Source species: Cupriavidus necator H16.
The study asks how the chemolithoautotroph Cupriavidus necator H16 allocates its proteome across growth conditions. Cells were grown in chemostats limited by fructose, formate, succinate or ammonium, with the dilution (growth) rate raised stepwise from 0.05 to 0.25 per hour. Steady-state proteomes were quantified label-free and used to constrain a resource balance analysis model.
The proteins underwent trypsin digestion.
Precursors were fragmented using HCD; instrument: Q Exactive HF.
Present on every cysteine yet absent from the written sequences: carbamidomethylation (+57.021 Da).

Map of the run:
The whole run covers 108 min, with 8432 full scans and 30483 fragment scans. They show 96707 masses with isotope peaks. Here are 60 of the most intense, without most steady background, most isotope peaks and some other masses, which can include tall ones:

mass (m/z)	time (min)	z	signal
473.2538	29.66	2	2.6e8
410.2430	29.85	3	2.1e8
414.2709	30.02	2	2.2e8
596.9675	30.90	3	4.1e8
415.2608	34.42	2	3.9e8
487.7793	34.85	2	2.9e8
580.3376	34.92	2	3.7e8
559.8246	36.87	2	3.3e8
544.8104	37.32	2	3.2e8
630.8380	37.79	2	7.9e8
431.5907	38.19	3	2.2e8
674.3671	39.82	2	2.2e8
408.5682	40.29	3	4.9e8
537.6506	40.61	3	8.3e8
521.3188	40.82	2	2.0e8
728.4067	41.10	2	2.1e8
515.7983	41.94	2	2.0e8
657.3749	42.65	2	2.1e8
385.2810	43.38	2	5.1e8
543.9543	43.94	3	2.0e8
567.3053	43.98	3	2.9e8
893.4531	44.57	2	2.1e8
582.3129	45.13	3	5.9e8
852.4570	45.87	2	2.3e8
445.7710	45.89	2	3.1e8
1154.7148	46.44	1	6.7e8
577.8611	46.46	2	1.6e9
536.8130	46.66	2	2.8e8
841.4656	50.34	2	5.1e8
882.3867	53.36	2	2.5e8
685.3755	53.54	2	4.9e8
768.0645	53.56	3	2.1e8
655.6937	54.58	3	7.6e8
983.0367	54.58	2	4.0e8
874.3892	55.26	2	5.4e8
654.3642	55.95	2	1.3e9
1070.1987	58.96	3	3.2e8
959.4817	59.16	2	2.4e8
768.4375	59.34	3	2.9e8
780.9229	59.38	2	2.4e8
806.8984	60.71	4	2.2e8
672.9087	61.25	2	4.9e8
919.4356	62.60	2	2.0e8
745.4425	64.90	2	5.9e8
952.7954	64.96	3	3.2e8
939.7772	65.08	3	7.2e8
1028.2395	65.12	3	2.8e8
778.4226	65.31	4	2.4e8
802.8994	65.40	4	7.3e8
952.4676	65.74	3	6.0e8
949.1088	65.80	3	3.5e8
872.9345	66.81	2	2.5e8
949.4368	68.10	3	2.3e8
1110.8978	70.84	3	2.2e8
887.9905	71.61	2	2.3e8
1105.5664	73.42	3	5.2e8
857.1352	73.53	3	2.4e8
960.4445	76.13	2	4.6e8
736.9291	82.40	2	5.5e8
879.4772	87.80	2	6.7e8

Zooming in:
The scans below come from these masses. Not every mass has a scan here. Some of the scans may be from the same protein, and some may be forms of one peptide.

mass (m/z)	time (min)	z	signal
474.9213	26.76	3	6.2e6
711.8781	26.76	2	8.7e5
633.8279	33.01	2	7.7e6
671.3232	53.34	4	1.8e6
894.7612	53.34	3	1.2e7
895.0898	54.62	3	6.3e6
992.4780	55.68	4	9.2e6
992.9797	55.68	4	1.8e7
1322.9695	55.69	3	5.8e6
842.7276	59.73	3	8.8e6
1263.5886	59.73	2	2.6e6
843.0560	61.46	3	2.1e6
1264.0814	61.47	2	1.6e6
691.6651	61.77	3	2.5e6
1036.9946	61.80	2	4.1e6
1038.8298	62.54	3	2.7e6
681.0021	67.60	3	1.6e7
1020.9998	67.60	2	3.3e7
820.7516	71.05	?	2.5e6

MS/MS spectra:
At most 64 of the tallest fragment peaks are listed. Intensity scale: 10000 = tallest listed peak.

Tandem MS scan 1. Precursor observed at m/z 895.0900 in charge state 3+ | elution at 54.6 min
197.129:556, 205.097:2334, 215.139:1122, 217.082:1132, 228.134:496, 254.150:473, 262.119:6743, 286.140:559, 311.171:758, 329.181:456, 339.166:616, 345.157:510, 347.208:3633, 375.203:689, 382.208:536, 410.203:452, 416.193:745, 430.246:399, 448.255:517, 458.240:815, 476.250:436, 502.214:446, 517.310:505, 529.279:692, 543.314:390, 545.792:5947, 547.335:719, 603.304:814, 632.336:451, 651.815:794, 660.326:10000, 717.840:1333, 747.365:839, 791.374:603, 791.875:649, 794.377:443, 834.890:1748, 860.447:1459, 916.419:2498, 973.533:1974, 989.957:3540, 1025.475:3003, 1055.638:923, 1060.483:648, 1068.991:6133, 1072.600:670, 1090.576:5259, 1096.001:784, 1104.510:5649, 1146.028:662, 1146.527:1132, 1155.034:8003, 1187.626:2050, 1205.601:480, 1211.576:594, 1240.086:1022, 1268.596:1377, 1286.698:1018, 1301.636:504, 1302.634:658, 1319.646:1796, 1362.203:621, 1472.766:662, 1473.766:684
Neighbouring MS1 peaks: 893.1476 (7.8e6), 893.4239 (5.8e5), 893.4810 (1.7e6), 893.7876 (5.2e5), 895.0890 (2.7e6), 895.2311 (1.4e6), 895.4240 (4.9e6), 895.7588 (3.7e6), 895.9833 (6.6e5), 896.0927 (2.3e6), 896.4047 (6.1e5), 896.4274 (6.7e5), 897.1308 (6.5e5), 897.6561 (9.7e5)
Sequence: FGGLTASAFYSFN[Deamidated]NN[Deamidated]GQEVAGAFRR (98%)
Protein: Porin (H16_A3402, Q0K6A1)
Peak identities:
1090.576  y(10)
545.792  y(10)++
1205.601  y(11)
603.304  y(11)++
1319.646  y(12)
660.326  y(12)++
717.840  y(13)++
791.374  y(14)++
834.890  y(15)++
916.419  y(16)++
989.957  y(17)++
1025.475  y(18)++
1068.991  y(19)++
1104.510  y(20)++
1155.034  y(21)++
1211.576  y(22)++
1240.086  y(23)++
1268.596  y(24)++
205.097  b(2)
262.119  b(3)
375.203  b(4)
476.250  b(5)
1301.636  y(12)-H2O
651.815  y(12)-NH3++
1060.483  y(19)-NH3++
1096.001  y(20)-NH3++
1146.028  y(21)-H2O++
1146.527  y(21)-NH3++
458.240  b(5)-H2O
529.279  b(6)-H2O
347.208  a(4)
448.255  a(5)
197.129  int. LT-H2O
215.139  int. LT
228.134  int. GGL
329.181  int. GGLT
791.875  y(14)++ isotope
1302.634  y(12)-H2O isotope

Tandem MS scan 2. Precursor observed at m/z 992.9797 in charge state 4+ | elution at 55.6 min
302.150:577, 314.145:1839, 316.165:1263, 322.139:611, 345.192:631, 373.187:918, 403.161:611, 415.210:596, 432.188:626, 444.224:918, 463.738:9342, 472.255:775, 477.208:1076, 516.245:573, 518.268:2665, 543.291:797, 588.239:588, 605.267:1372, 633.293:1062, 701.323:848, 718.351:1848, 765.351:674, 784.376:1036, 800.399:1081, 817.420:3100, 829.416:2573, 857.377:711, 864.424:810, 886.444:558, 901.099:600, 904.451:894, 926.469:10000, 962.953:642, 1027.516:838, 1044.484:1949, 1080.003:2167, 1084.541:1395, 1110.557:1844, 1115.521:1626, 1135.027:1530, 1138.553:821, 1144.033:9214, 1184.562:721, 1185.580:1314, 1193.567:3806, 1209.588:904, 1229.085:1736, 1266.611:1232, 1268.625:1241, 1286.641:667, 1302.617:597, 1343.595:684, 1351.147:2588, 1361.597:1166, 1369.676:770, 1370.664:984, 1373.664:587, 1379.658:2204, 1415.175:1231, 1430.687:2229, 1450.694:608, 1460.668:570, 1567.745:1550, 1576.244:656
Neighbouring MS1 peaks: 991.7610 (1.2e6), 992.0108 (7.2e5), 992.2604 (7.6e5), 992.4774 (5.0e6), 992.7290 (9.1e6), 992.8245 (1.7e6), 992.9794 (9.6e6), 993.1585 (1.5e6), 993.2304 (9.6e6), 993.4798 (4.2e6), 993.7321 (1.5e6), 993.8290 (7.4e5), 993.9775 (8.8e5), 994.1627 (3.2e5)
Sequence: GQQYGALVSYAAGPFAVGAAYDEIHGSTTGTPPVDASGQR at M+2 (99%)
Protein: Porin (H16_A3402, Q0K6A1)
Peak identities:
518.268  y(5)
633.293  y(6)
829.416  y(8)
415.210  y(8)++
926.469  y(9)
463.738  y(9)++
1027.516  y(10)
1084.541  y(11)
1185.580  y(12)
1286.641  y(13)
1373.664  y(14)
1430.687  y(15)
1567.745  y(16)
784.376  y(16)++
962.953  y(19)++
1044.484  y(20)++
1080.003  y(21)++
1115.521  y(22)++
1144.033  y(23)++
1193.567  y(24)++
1229.085  y(25)++
1302.617  y(26)++
1351.147  y(27)++
901.099  y(27)+++
1379.658  y(28)++
1415.175  y(29)++
1450.694  y(30)++
314.145  b(3)
477.208  b(4)
605.267  b(6)
718.351  b(7)
817.420  b(8)
904.451  b(9)
1138.553  b(11)
1209.588  b(12)
1266.611  b(13)
1268.625  y(13)-H2O
1135.027  y(23)-H2O++
1184.562  y(24)-H2O++
588.239  b(6)-NH3
701.323  b(7)-NH3
800.399  b(8)-NH3
886.444  b(9)-H2O
1110.557  a(11)
302.150  int. GPF
316.165  int. PFA
322.139  int. SYA
373.187  int. AGPF
472.255  int. PFAVG
543.291  int. PFAVGA

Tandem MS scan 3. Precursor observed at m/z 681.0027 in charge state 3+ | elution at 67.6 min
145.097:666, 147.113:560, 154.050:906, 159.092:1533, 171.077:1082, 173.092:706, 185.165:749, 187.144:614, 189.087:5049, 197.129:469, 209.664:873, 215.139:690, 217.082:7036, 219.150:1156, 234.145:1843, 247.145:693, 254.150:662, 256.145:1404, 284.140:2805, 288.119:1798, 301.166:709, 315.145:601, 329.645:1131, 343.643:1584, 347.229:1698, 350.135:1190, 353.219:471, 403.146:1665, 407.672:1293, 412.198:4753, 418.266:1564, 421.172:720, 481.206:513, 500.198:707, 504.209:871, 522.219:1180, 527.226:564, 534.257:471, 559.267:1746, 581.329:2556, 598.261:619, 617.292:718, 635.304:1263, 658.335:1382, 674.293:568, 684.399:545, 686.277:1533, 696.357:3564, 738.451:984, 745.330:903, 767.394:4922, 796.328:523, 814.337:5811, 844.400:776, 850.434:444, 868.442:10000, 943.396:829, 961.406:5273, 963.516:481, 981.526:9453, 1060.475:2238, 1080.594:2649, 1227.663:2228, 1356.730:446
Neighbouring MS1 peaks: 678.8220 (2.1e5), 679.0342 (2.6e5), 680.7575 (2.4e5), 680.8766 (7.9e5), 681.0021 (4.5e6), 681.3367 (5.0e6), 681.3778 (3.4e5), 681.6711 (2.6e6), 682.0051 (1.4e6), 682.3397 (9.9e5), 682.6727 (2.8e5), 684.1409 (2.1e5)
Sequence: SEADPWQFVITADYALSK (99%)
Protein: Porin (H16_A3402, Q0K6A1)
Peak identities:
147.113  y(1)
234.145  y(2)
347.229  y(3)
418.266  y(4)
581.329  y(5)
696.357  y(6)
767.394  y(7)
868.442  y(8)
981.526  y(9)
1080.594  y(10)
1227.663  y(11)
217.082  b(2)
288.119  b(3)
403.146  b(4)
500.198  b(5)
686.277  b(6)
814.337  b(7)
961.406  b(8)
1060.475  b(9)
850.434  y(8)-H2O
963.516  y(9)-H2O
796.328  b(7)-H2O
943.396  b(8)-H2O
189.087  a(2)
145.097  int. TA-CO
173.092  int. TA
187.144  int. IT-CO
197.129  int. IT-H2O
215.139  int. IT
219.150  int. FV-CO
247.145  int. FV
256.145  int. PW-CO
284.140  int. PW
315.145  int. WQ
350.135  int. ADY
412.198  int. PWQ
421.172  int. ADYA
527.226  int. DPWQ
559.267  int. PWQF
658.335  int. PWQFV
159.092  imm(W)

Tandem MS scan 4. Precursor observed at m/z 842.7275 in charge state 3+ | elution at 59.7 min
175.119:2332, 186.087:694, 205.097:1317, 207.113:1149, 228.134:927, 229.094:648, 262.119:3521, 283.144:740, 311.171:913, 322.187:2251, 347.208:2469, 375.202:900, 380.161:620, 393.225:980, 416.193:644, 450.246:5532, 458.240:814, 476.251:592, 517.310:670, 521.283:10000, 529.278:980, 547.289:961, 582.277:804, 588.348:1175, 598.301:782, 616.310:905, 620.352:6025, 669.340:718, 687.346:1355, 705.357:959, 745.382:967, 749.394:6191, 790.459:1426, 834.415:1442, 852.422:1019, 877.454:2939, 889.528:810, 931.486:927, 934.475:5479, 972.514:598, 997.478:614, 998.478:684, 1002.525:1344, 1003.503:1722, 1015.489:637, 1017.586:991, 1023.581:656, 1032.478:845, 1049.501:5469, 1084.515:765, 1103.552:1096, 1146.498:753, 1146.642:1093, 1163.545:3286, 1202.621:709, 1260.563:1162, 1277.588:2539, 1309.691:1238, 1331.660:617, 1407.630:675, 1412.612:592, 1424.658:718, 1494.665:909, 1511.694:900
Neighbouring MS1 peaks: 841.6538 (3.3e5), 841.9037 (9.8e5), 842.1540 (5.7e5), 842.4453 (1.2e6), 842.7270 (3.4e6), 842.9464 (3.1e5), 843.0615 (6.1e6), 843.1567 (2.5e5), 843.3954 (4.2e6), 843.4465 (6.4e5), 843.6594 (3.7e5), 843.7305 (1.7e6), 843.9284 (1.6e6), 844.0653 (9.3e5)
Relative to scan 1, this peptide measures about 157.09 Da lighter. Shared peaks include scan 1's b(2), b(3), b(4) and b(5).
Sequence: FGGLTASAFYSFNNN[Deamidated]GQEVAGAFR (99%)
Protein: Porin (H16_A3402, Q0K6A1)
Peak identities:
175.119  y(1)
322.187  y(2)
393.225  y(3)
450.246  y(4)
521.283  y(5)
620.352  y(6)
749.394  y(7)
877.454  y(8)
934.475  y(9)
1049.501  y(10)
1163.545  y(11)
582.277  y(11)++
1277.588  y(12)
1424.658  y(13)
1511.694  y(14)
205.097  b(2)
262.119  b(3)
375.202  b(4)
476.251  b(5)
547.289  b(6)
705.357  b(8)
852.422  b(9)
1015.489  b(10)
1032.478  y(10)-NH3
1260.563  y(12)-NH3
1407.630  y(13)-NH3
1494.665  y(14)-NH3
458.240  b(5)-H2O
529.278  b(6)-H2O
616.310  b(7)-H2O
687.346  b(8)-H2O
834.415  b(9)-H2O
997.478  b(10)-H2O
1084.515  b(11)-H2O
347.208  a(4)
186.087  int. GQ
228.134  int. GGL
229.094  int. NN
998.478  b(10)-H2O isotope

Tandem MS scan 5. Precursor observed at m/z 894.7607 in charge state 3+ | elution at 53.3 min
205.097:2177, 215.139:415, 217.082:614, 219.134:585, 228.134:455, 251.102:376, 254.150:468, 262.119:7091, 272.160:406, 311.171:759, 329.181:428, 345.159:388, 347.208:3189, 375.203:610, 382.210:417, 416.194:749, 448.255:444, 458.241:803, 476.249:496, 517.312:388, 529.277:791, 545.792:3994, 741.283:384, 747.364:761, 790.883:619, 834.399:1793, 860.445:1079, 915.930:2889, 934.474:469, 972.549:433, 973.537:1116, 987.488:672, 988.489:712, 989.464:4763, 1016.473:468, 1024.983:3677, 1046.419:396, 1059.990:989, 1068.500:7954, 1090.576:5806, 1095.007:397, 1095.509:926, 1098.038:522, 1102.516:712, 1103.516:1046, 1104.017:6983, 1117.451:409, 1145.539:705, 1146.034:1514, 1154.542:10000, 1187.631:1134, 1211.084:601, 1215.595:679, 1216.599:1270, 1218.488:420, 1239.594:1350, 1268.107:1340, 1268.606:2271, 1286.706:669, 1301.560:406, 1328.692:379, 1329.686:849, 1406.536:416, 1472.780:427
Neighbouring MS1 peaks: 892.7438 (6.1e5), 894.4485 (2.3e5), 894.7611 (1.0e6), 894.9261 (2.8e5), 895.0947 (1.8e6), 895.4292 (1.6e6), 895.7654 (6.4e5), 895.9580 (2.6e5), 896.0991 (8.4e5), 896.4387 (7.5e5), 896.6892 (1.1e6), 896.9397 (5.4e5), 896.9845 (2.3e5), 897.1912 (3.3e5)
Against scan 1, the neutral mass is about 0.99 Da lighter. The peaks in common include that scan's b(2), b(3), b(4), b(5), y(10) and y(10)++. Shifted by that mass, divided by the ion's charge: scan 1's y(14)++ to 790.883, y(15)++ to 834.399, y(16)++ to 915.930, y(17)++ to 989.464, y(18)++ to 1024.983.
Sequence: FGGLTASAFYSFNNN[Deamidated]GQEVAGAFRR (98%)
Protein: Porin (H16_A3402, Q0K6A1)
Peak identities:
1090.576  y(10)
545.792  y(10)++
790.883  y(14)++
834.399  y(15)++
915.930  y(16)++
989.464  y(17)++
1024.983  y(18)++
1068.500  y(19)++
1104.017  y(20)++
1154.542  y(21)++
1211.084  y(22)++
1239.594  y(23)++
1268.107  y(24)++
205.097  b(2)
262.119  b(3)
375.203  b(4)
476.249  b(5)
1102.516  b(11)
1016.473  y(18)-NH3++
1059.990  y(19)-NH3++
1095.007  y(20)-H2O++
1095.509  y(20)-NH3++
1145.539  y(21)-H2O++
1146.034  y(21)-NH3++
458.241  b(5)-H2O
529.277  b(6)-H2O
347.208  a(4)
448.255  a(5)
215.139  int. LT
228.134  int. GGL
251.102  int. YS
254.150  int. GLT-H2O
272.160  int. GLT
329.181  int. GGLT
1268.606  y(24)++ isotope

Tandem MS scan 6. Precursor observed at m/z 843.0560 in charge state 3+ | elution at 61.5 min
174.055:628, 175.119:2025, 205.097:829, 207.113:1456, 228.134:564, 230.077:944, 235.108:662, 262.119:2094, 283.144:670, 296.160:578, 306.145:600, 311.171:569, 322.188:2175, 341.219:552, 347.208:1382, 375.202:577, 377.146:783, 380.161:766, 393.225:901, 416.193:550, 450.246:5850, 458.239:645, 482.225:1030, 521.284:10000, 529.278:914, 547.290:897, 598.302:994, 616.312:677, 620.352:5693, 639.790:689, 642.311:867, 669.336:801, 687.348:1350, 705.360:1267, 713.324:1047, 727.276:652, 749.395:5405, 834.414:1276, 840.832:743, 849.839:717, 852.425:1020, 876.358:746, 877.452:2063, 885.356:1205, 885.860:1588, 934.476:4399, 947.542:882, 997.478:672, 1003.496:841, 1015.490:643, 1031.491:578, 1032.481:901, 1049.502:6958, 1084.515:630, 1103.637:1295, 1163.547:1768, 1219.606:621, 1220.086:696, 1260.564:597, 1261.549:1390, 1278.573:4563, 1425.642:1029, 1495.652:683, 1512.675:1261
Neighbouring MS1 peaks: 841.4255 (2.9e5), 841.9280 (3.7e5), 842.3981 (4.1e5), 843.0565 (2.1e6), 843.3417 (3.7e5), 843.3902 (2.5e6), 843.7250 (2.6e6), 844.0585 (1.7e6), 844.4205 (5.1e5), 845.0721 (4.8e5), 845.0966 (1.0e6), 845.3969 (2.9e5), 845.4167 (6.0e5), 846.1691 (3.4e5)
Against scan 4, the neutral mass is about 0.99 Da heavier. Shared peaks include that scan's y(4), y(5), y(6), y(7), y(8), y(9), y(10) and y(11). Moved by the same mass: scan 4's y(12) to 1278.573, y(13) to 1425.642, y(14) to 1512.675.
Sequence: FGGLTASAFYSFN[Deamidated]NN[Deamidated]GQEVAGAFR (95%)
Protein: Porin (H16_A3402, Q0K6A1)
Peak identities:
175.119  y(1)
322.188  y(2)
393.225  y(3)
450.246  y(4)
521.284  y(5)
620.352  y(6)
749.395  y(7)
877.452  y(8)
934.476  y(9)
1049.502  y(10)
1163.547  y(11)
1278.573  y(12)
639.790  y(12)++
1425.642  y(13)
713.324  y(13)++
1512.675  y(14)
205.097  b(2)
262.119  b(3)
375.202  b(4)
547.290  b(6)
705.360  b(8)
852.425  b(9)
1015.490  b(10)
1031.491  y(10)-H2O
1032.481  y(10)-NH3
1260.564  y(12)-H2O
1261.549  y(12)-NH3
1495.652  y(14)-NH3
458.239  b(5)-H2O
529.278  b(6)-H2O
616.312  b(7)-H2O
687.348  b(8)-H2O
834.414  b(9)-H2O
997.478  b(10)-H2O
1084.515  b(11)-H2O
347.208  a(4)
207.113  int. SF-CO
228.134  int. GGL
230.077  int. N[Deamidated]N
235.108  int. SF
306.145  int. SAF
377.146  int. FN[Deamidated]N

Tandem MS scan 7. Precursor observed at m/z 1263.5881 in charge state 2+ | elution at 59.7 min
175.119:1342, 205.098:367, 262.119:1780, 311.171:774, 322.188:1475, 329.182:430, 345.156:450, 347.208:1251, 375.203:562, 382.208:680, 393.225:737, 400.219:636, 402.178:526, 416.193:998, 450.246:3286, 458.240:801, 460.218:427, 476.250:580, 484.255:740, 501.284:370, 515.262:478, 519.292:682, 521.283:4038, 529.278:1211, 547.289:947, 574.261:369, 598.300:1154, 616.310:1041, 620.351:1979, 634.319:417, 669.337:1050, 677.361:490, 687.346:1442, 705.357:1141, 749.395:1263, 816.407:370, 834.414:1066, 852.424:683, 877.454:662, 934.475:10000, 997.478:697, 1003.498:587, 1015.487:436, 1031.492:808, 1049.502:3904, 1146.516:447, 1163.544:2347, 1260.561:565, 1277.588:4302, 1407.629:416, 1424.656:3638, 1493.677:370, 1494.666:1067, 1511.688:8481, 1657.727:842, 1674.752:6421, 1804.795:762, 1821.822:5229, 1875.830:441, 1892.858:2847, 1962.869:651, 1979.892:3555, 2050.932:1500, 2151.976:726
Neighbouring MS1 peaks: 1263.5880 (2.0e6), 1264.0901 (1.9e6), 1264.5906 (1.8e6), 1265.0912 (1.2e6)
The same neutral mass as scan 4, in a different charge state and at about the same time. Recurring here: that scan's y(7), y(8), y(9), y(10), y(11), y(12), y(13) and y(14).
Sequence: FGGLTASAFYSFNNN[Deamidated]GQEVAGAFR (99%)
Protein: Porin (H16_A3402, Q0K6A1)
Peak identities:
175.119  y(1)
322.188  y(2)
393.225  y(3)
450.246  y(4)
521.283  y(5)
620.351  y(6)
749.395  y(7)
877.454  y(8)
934.475  y(9)
1049.502  y(10)
1163.544  y(11)
1277.588  y(12)
1424.656  y(13)
1511.688  y(14)
1674.752  y(15)
1821.822  y(16)
1892.858  y(17)
1979.892  y(18)
2050.932  y(19)
2151.976  y(20)
205.098  b(2)
262.119  b(3)
375.203  b(4)
476.250  b(5)
547.289  b(6)
634.319  b(7)
705.357  b(8)
852.424  b(9)
1015.487  b(10)
1031.492  y(10)-H2O
1146.516  y(11)-NH3
1260.561  y(12)-NH3
1407.629  y(13)-NH3
1493.677  y(14)-H2O
1494.666  y(14)-NH3
1657.727  y(15)-NH3
1804.795  y(16)-NH3
1875.830  y(17)-NH3
1962.869  y(18)-NH3
458.240  b(5)-H2O
529.278  b(6)-H2O
616.310  b(7)-H2O
687.346  b(8)-H2O
834.414  b(9)-H2O
997.478  b(10)-H2O
347.208  a(4)
519.292  a(6)
677.361  a(8)
329.182  int. GGLT

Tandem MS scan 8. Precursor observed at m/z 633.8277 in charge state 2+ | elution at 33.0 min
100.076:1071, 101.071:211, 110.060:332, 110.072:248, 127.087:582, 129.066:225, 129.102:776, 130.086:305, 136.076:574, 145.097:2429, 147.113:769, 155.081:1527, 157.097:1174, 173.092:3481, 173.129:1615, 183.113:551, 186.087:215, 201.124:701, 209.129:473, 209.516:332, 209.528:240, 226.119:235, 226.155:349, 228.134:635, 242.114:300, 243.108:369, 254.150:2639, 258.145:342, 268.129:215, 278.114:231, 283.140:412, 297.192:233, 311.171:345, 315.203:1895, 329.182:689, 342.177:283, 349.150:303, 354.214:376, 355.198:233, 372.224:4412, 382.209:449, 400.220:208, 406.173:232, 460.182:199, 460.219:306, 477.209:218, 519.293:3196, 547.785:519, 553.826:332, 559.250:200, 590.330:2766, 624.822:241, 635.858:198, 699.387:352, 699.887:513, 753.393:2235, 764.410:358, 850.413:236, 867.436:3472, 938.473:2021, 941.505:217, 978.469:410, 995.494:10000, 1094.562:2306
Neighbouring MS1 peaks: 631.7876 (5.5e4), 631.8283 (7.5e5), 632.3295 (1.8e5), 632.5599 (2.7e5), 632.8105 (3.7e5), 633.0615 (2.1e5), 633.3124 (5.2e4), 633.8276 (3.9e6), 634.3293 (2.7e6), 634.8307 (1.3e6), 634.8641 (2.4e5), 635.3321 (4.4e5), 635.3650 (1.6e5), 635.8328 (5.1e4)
Sequence: ATVGANYAFGPAK (99%)
Protein: Porin (H16_A3402, Q0K6A1)
Peak identities:
147.113  y(1)
315.203  y(3)
372.224  y(4)
519.293  y(5)
590.330  y(6)
753.393  y(7)
867.436  y(8)
938.473  y(9)
995.494  y(10)
1094.562  y(11)
547.785  y(11)++
173.092  b(2)
329.182  b(4)
400.220  b(5)
129.102  y(1)-H2O
130.086  y(1)-NH3
201.124  y(2)-NH3
297.192  y(3)-H2O
354.214  y(4)-H2O
355.198  y(4)-NH3
850.413  y(8)-NH3
978.469  y(10)-NH3
155.081  b(2)-H2O
254.150  b(3)-H2O
311.171  b(4)-H2O
382.209  b(5)-H2O
145.097  a(2)
624.822  parent-H2O++
101.071  int. GA-CO
129.066  int. GA
157.097  int. VG
186.087  int. AN
226.119  int. GPA
228.134  int. VGA
243.108  int. GAN
258.145  int. TVG
278.114  int. NY
342.177  int. VGAN
349.150  int. ANY
406.173  int. GANY
136.076  imm(Y)

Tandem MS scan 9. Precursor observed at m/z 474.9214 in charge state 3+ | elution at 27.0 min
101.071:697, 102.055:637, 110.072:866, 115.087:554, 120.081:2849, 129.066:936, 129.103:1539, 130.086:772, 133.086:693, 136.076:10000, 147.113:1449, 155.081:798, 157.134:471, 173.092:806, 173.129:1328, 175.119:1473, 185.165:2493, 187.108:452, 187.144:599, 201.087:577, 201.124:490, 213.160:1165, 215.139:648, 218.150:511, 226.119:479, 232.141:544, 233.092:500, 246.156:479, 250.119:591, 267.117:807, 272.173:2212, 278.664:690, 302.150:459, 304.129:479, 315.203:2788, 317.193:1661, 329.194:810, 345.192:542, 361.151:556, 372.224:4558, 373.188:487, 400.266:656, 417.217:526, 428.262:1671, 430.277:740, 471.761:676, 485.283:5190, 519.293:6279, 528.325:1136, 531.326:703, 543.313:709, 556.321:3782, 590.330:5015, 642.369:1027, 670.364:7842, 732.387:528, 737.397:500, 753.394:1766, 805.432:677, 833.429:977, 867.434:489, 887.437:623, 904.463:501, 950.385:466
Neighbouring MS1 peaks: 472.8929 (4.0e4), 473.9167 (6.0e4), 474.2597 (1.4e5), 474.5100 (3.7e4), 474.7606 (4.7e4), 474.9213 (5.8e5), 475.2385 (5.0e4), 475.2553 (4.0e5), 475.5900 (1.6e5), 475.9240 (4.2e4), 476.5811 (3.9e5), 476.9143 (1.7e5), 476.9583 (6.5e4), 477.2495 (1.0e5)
Relative to scan 8, this peptide measures about 156.10 Da heavier. The peaks in common include that scan's y(1), y(3), y(4), y(5), y(6), y(7) and y(8). Moved by the same mass: scan 8's b(2) to 329.194 (b(3) here), b(4) to 485.283 (b(5) here), b(5) to 556.321 (b(6) here).
Sequence: RATVGANYAFGPAK (99%)
Protein: Porin (H16_A3402, Q0K6A1)
Peak identities:
147.113  y(1)
218.150  y(2)
315.203  y(3)
372.224  y(4)
519.293  y(5)
590.330  y(6)
753.394  y(7)
867.434  y(8)
329.194  b(3)
428.262  b(4)
485.283  b(5)
556.321  b(6)
278.664  b(6)++
670.364  b(7)
833.429  b(8)
417.217  b(8)++
904.463  b(9)
129.103  y(1)-H2O
130.086  y(1)-NH3
201.124  y(2)-NH3
887.437  b(9)-NH3
400.266  a(4)
528.325  a(6)
642.369  a(7)
805.432  a(8)
101.071  int. GA-CO
129.066  int. GA
155.081  int. GP
173.092  int. AT
226.119  int. GPA
302.150  int. FGP
373.188  int. AFGP
120.081  imm(F)
136.076  imm(Y)

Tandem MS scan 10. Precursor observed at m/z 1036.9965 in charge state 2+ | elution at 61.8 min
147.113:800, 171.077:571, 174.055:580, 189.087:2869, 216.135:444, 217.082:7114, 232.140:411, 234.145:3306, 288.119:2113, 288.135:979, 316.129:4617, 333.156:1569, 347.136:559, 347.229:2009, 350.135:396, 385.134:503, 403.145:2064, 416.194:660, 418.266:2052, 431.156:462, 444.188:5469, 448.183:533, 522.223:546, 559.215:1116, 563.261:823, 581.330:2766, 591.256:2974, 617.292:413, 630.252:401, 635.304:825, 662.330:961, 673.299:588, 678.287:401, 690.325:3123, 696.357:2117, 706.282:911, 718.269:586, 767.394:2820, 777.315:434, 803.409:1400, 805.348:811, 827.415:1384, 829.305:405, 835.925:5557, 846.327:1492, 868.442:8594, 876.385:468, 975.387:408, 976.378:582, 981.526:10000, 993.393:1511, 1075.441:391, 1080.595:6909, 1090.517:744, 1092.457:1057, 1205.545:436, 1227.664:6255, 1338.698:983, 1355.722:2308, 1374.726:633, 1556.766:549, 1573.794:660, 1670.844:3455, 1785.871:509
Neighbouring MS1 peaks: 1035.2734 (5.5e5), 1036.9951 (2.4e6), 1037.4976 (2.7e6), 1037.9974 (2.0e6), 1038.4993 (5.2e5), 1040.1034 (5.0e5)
Relative to scan 3, the neutral mass is about 31.99 Da heavier. Shared peaks include scan 3's y(4), y(5), y(6), y(7), y(8), y(9), y(10) and y(11). Shifted by that mass: scan 3's b(6) to 718.269, b(7) to 846.327, b(8) to 993.393, b(9) to 1092.457.
Sequence: SEADPW[Dioxidation]QFVITADYALSK (90%)
Protein: Porin (H16_A3402, Q0K6A1)
Peak identities:
147.113  y(1)
234.145  y(2)
347.229  y(3)
418.266  y(4)
581.330  y(5)
696.357  y(6)
767.394  y(7)
868.442  y(8)
981.526  y(9)
1080.595  y(10)
1227.664  y(11)
1355.722  y(12)
1573.794  y(13)
1670.844  y(14)
835.925  y(14)++
1785.871  y(15)
217.082  b(2)
288.119  b(3)
403.145  b(4)
718.269  b(6)
846.327  b(7)
993.393  b(8)
1092.457  b(9)
1205.545  b(10)
216.135  y(2)-H2O
1338.698  y(12)-NH3
1556.766  y(13)-NH3
827.415  y(14)-NH3++
385.134  b(4)-H2O
829.305  b(7)-NH3
975.387  b(8)-H2O
976.378  b(8)-NH3
1075.441  b(9)-NH3
189.087  a(2)
288.135  int. PW[Dioxidation]-CO
316.129  int. PW[Dioxidation]
347.136  int. W[Dioxidation]Q
350.135  int. ADY
431.156  int. DPW[Dioxidation]
444.188  int. PW[Dioxidation]Q
559.215  int. DPW[Dioxidation]Q
591.256  int. PW[Dioxidation]QF
690.325  int. PW[Dioxidation]QFV
803.409  int. PW[Dioxidation]QFVI

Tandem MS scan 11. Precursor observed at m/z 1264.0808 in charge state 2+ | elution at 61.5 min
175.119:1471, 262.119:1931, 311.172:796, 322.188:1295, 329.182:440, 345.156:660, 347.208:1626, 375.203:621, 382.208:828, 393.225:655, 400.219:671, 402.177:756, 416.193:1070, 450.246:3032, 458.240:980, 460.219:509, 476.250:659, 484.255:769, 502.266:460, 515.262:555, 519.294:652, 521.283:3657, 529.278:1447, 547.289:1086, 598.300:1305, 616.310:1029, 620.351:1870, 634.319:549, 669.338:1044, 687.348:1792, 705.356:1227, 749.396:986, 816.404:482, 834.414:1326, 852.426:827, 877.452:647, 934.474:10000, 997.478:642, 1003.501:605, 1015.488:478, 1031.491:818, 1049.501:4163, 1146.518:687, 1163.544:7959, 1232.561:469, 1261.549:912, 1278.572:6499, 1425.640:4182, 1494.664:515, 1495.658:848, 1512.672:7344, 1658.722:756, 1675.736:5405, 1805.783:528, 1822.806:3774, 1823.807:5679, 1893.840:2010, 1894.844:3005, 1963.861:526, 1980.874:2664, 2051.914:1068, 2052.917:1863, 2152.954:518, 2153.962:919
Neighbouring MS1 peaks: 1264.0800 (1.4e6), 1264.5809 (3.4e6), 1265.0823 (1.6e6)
Same neutral mass as scan 6, in a different charge state and at about the same time. Recurring here: scan 6's y(7), y(8), y(9), y(10), y(11), y(12), y(13) and y(14).
Sequence: FGGLTASAFYSFN[Deamidated]NN[Deamidated]GQEVAGAFR (95%)
Protein: Porin (H16_A3402, Q0K6A1)
Peak identities:
175.119  y(1)
322.188  y(2)
393.225  y(3)
450.246  y(4)
521.283  y(5)
620.351  y(6)
749.396  y(7)
877.452  y(8)
934.474  y(9)
1049.501  y(10)
1163.544  y(11)
1278.572  y(12)
1425.640  y(13)
1512.672  y(14)
1675.736  y(15)
1822.806  y(16)
1893.840  y(17)
1980.874  y(18)
2051.914  y(19)
2152.954  y(20)
262.119  b(3)
375.203  b(4)
476.250  b(5)
547.289  b(6)
634.319  b(7)
705.356  b(8)
852.426  b(9)
1015.488  b(10)
1031.491  y(10)-H2O
1146.518  y(11)-NH3
1261.549  y(12)-NH3
1494.664  y(14)-H2O
1495.658  y(14)-NH3
1658.722  y(15)-NH3
1805.783  y(16)-NH3
1963.861  y(18)-NH3
458.240  b(5)-H2O
529.278  b(6)-H2O
616.310  b(7)-H2O
687.348  b(8)-H2O
834.414  b(9)-H2O
997.478  b(10)-H2O
347.208  a(4)
519.294  a(6)
329.182  int. GGLT
1823.807  y(16) isotope
1894.844  y(17) isotope
2052.917  y(19) isotope
2153.962  y(20) isotope

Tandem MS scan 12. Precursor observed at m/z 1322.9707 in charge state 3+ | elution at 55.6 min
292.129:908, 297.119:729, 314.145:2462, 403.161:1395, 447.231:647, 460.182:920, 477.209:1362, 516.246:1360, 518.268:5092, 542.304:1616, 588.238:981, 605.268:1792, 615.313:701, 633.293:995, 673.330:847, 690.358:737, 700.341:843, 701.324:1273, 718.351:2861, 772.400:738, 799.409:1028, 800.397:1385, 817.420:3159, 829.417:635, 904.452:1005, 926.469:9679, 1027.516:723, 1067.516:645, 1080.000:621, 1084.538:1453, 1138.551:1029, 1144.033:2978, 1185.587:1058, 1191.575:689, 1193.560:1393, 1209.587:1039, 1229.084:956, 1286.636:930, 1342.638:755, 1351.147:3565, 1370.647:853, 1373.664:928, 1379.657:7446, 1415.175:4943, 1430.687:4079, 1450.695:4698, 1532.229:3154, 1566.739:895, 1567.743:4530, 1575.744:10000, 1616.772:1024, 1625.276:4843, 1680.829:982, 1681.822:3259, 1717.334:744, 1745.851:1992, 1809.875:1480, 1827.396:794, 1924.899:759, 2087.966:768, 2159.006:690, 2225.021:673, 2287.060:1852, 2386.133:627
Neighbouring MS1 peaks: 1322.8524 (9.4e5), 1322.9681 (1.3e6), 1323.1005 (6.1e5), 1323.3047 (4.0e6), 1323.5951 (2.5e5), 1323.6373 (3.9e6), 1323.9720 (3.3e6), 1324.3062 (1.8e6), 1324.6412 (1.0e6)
Sequence: GQQYGALVSYAAGPFAVGAAYDEIHGSTTGTPPVDASGQR (99%)
Protein: Porin (H16_A3402, Q0K6A1)
Peak identities:
447.231  y(4)
518.268  y(5)
633.293  y(6)
829.417  y(8)
926.469  y(9)
1027.516  y(10)
1084.538  y(11)
1185.587  y(12)
1286.636  y(13)
1373.664  y(14)
1430.687  y(15)
1567.743  y(16)
1809.875  y(18)
1924.899  y(19)
2087.966  y(20)
2159.006  y(21)
1080.000  y(21)++
1144.033  y(23)++
2386.133  y(24)
1193.560  y(24)++
1229.084  y(25)++
1351.147  y(27)++
1379.657  y(28)++
1415.175  y(29)++
1450.695  y(30)++
1532.229  y(31)++
1575.744  y(32)++
1625.276  y(33)++
1681.822  y(34)++
1717.334  y(35)++
1745.851  y(36)++
314.145  b(3)
477.209  b(4)
605.268  b(6)
718.351  b(7)
817.420  b(8)
904.452  b(9)
1067.516  b(10)
1138.551  b(11)
1209.587  b(12)
1680.829  b(17)
2287.060  b(23)
1342.638  y(27)-NH3++
1370.647  y(28)-H2O++
1566.739  y(32)-H2O++
1616.772  y(33)-NH3++
297.119  b(3)-NH3
460.182  b(4)-NH3
588.238  b(6)-NH3
700.341  b(7)-H2O
701.324  b(7)-NH3
799.409  b(8)-H2O
800.397  b(8)-NH3
1191.575  b(12)-H2O
690.358  a(7)
292.129  int. QY

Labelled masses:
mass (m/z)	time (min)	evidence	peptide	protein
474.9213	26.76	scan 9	RATVGANYAFGPAK	Porin (Q0K6A1)
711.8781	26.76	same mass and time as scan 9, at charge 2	RATVGANYAFGPAK	Porin (Q0K6A1)
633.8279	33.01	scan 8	ATVGANYAFGPAK	Porin (Q0K6A1)
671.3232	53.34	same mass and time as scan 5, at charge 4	FGGLTASAFYSFNNN[Deamidated]GQEVAGAFRR	Porin (Q0K6A1)
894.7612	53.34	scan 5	FGGLTASAFYSFNNN[Deamidated]GQEVAGAFRR	Porin (Q0K6A1)
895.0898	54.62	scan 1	FGGLTASAFYSFN[Deamidated]NN[Deamidated]GQEVAGAFRR	Porin (Q0K6A1)
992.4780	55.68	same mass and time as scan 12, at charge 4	GQQYGALVSYAAGPFAVGAAYDEIHGSTTGTPPVDASGQR	Porin (Q0K6A1)
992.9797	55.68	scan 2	GQQYGALVSYAAGPFAVGAAYDEIHGSTTGTPPVDASGQR at M+2	Porin (Q0K6A1)
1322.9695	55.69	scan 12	GQQYGALVSYAAGPFAVGAAYDEIHGSTTGTPPVDASGQR	Porin (Q0K6A1)
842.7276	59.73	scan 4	FGGLTASAFYSFNNN[Deamidated]GQEVAGAFR	Porin (Q0K6A1)
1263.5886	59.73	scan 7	FGGLTASAFYSFNNN[Deamidated]GQEVAGAFR	Porin (Q0K6A1)
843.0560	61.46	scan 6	FGGLTASAFYSFN[Deamidated]NN[Deamidated]GQEVAGAFR	Porin (Q0K6A1)
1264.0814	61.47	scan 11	FGGLTASAFYSFN[Deamidated]NN[Deamidated]GQEVAGAFR	Porin (Q0K6A1)
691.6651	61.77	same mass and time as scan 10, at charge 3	SEADPW[Dioxidation]QFVITADYALSK	Porin (Q0K6A1)
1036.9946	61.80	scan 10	SEADPW[Dioxidation]QFVITADYALSK	Porin (Q0K6A1)
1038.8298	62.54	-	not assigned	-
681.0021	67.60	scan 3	SEADPWQFVITADYALSK	Porin (Q0K6A1)
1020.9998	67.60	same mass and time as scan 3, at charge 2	SEADPWQFVITADYALSK	Porin (Q0K6A1)
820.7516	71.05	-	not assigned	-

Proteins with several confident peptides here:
- Scans 1, 2, 3, 4, 5, 6, 7, 8, 9, 10, 11 and 12: 6 peptides of Porin (H16_A3402, Q0K6A1). These scans cover residues 182-246, 249-262 and 324-341 of its 390 residues.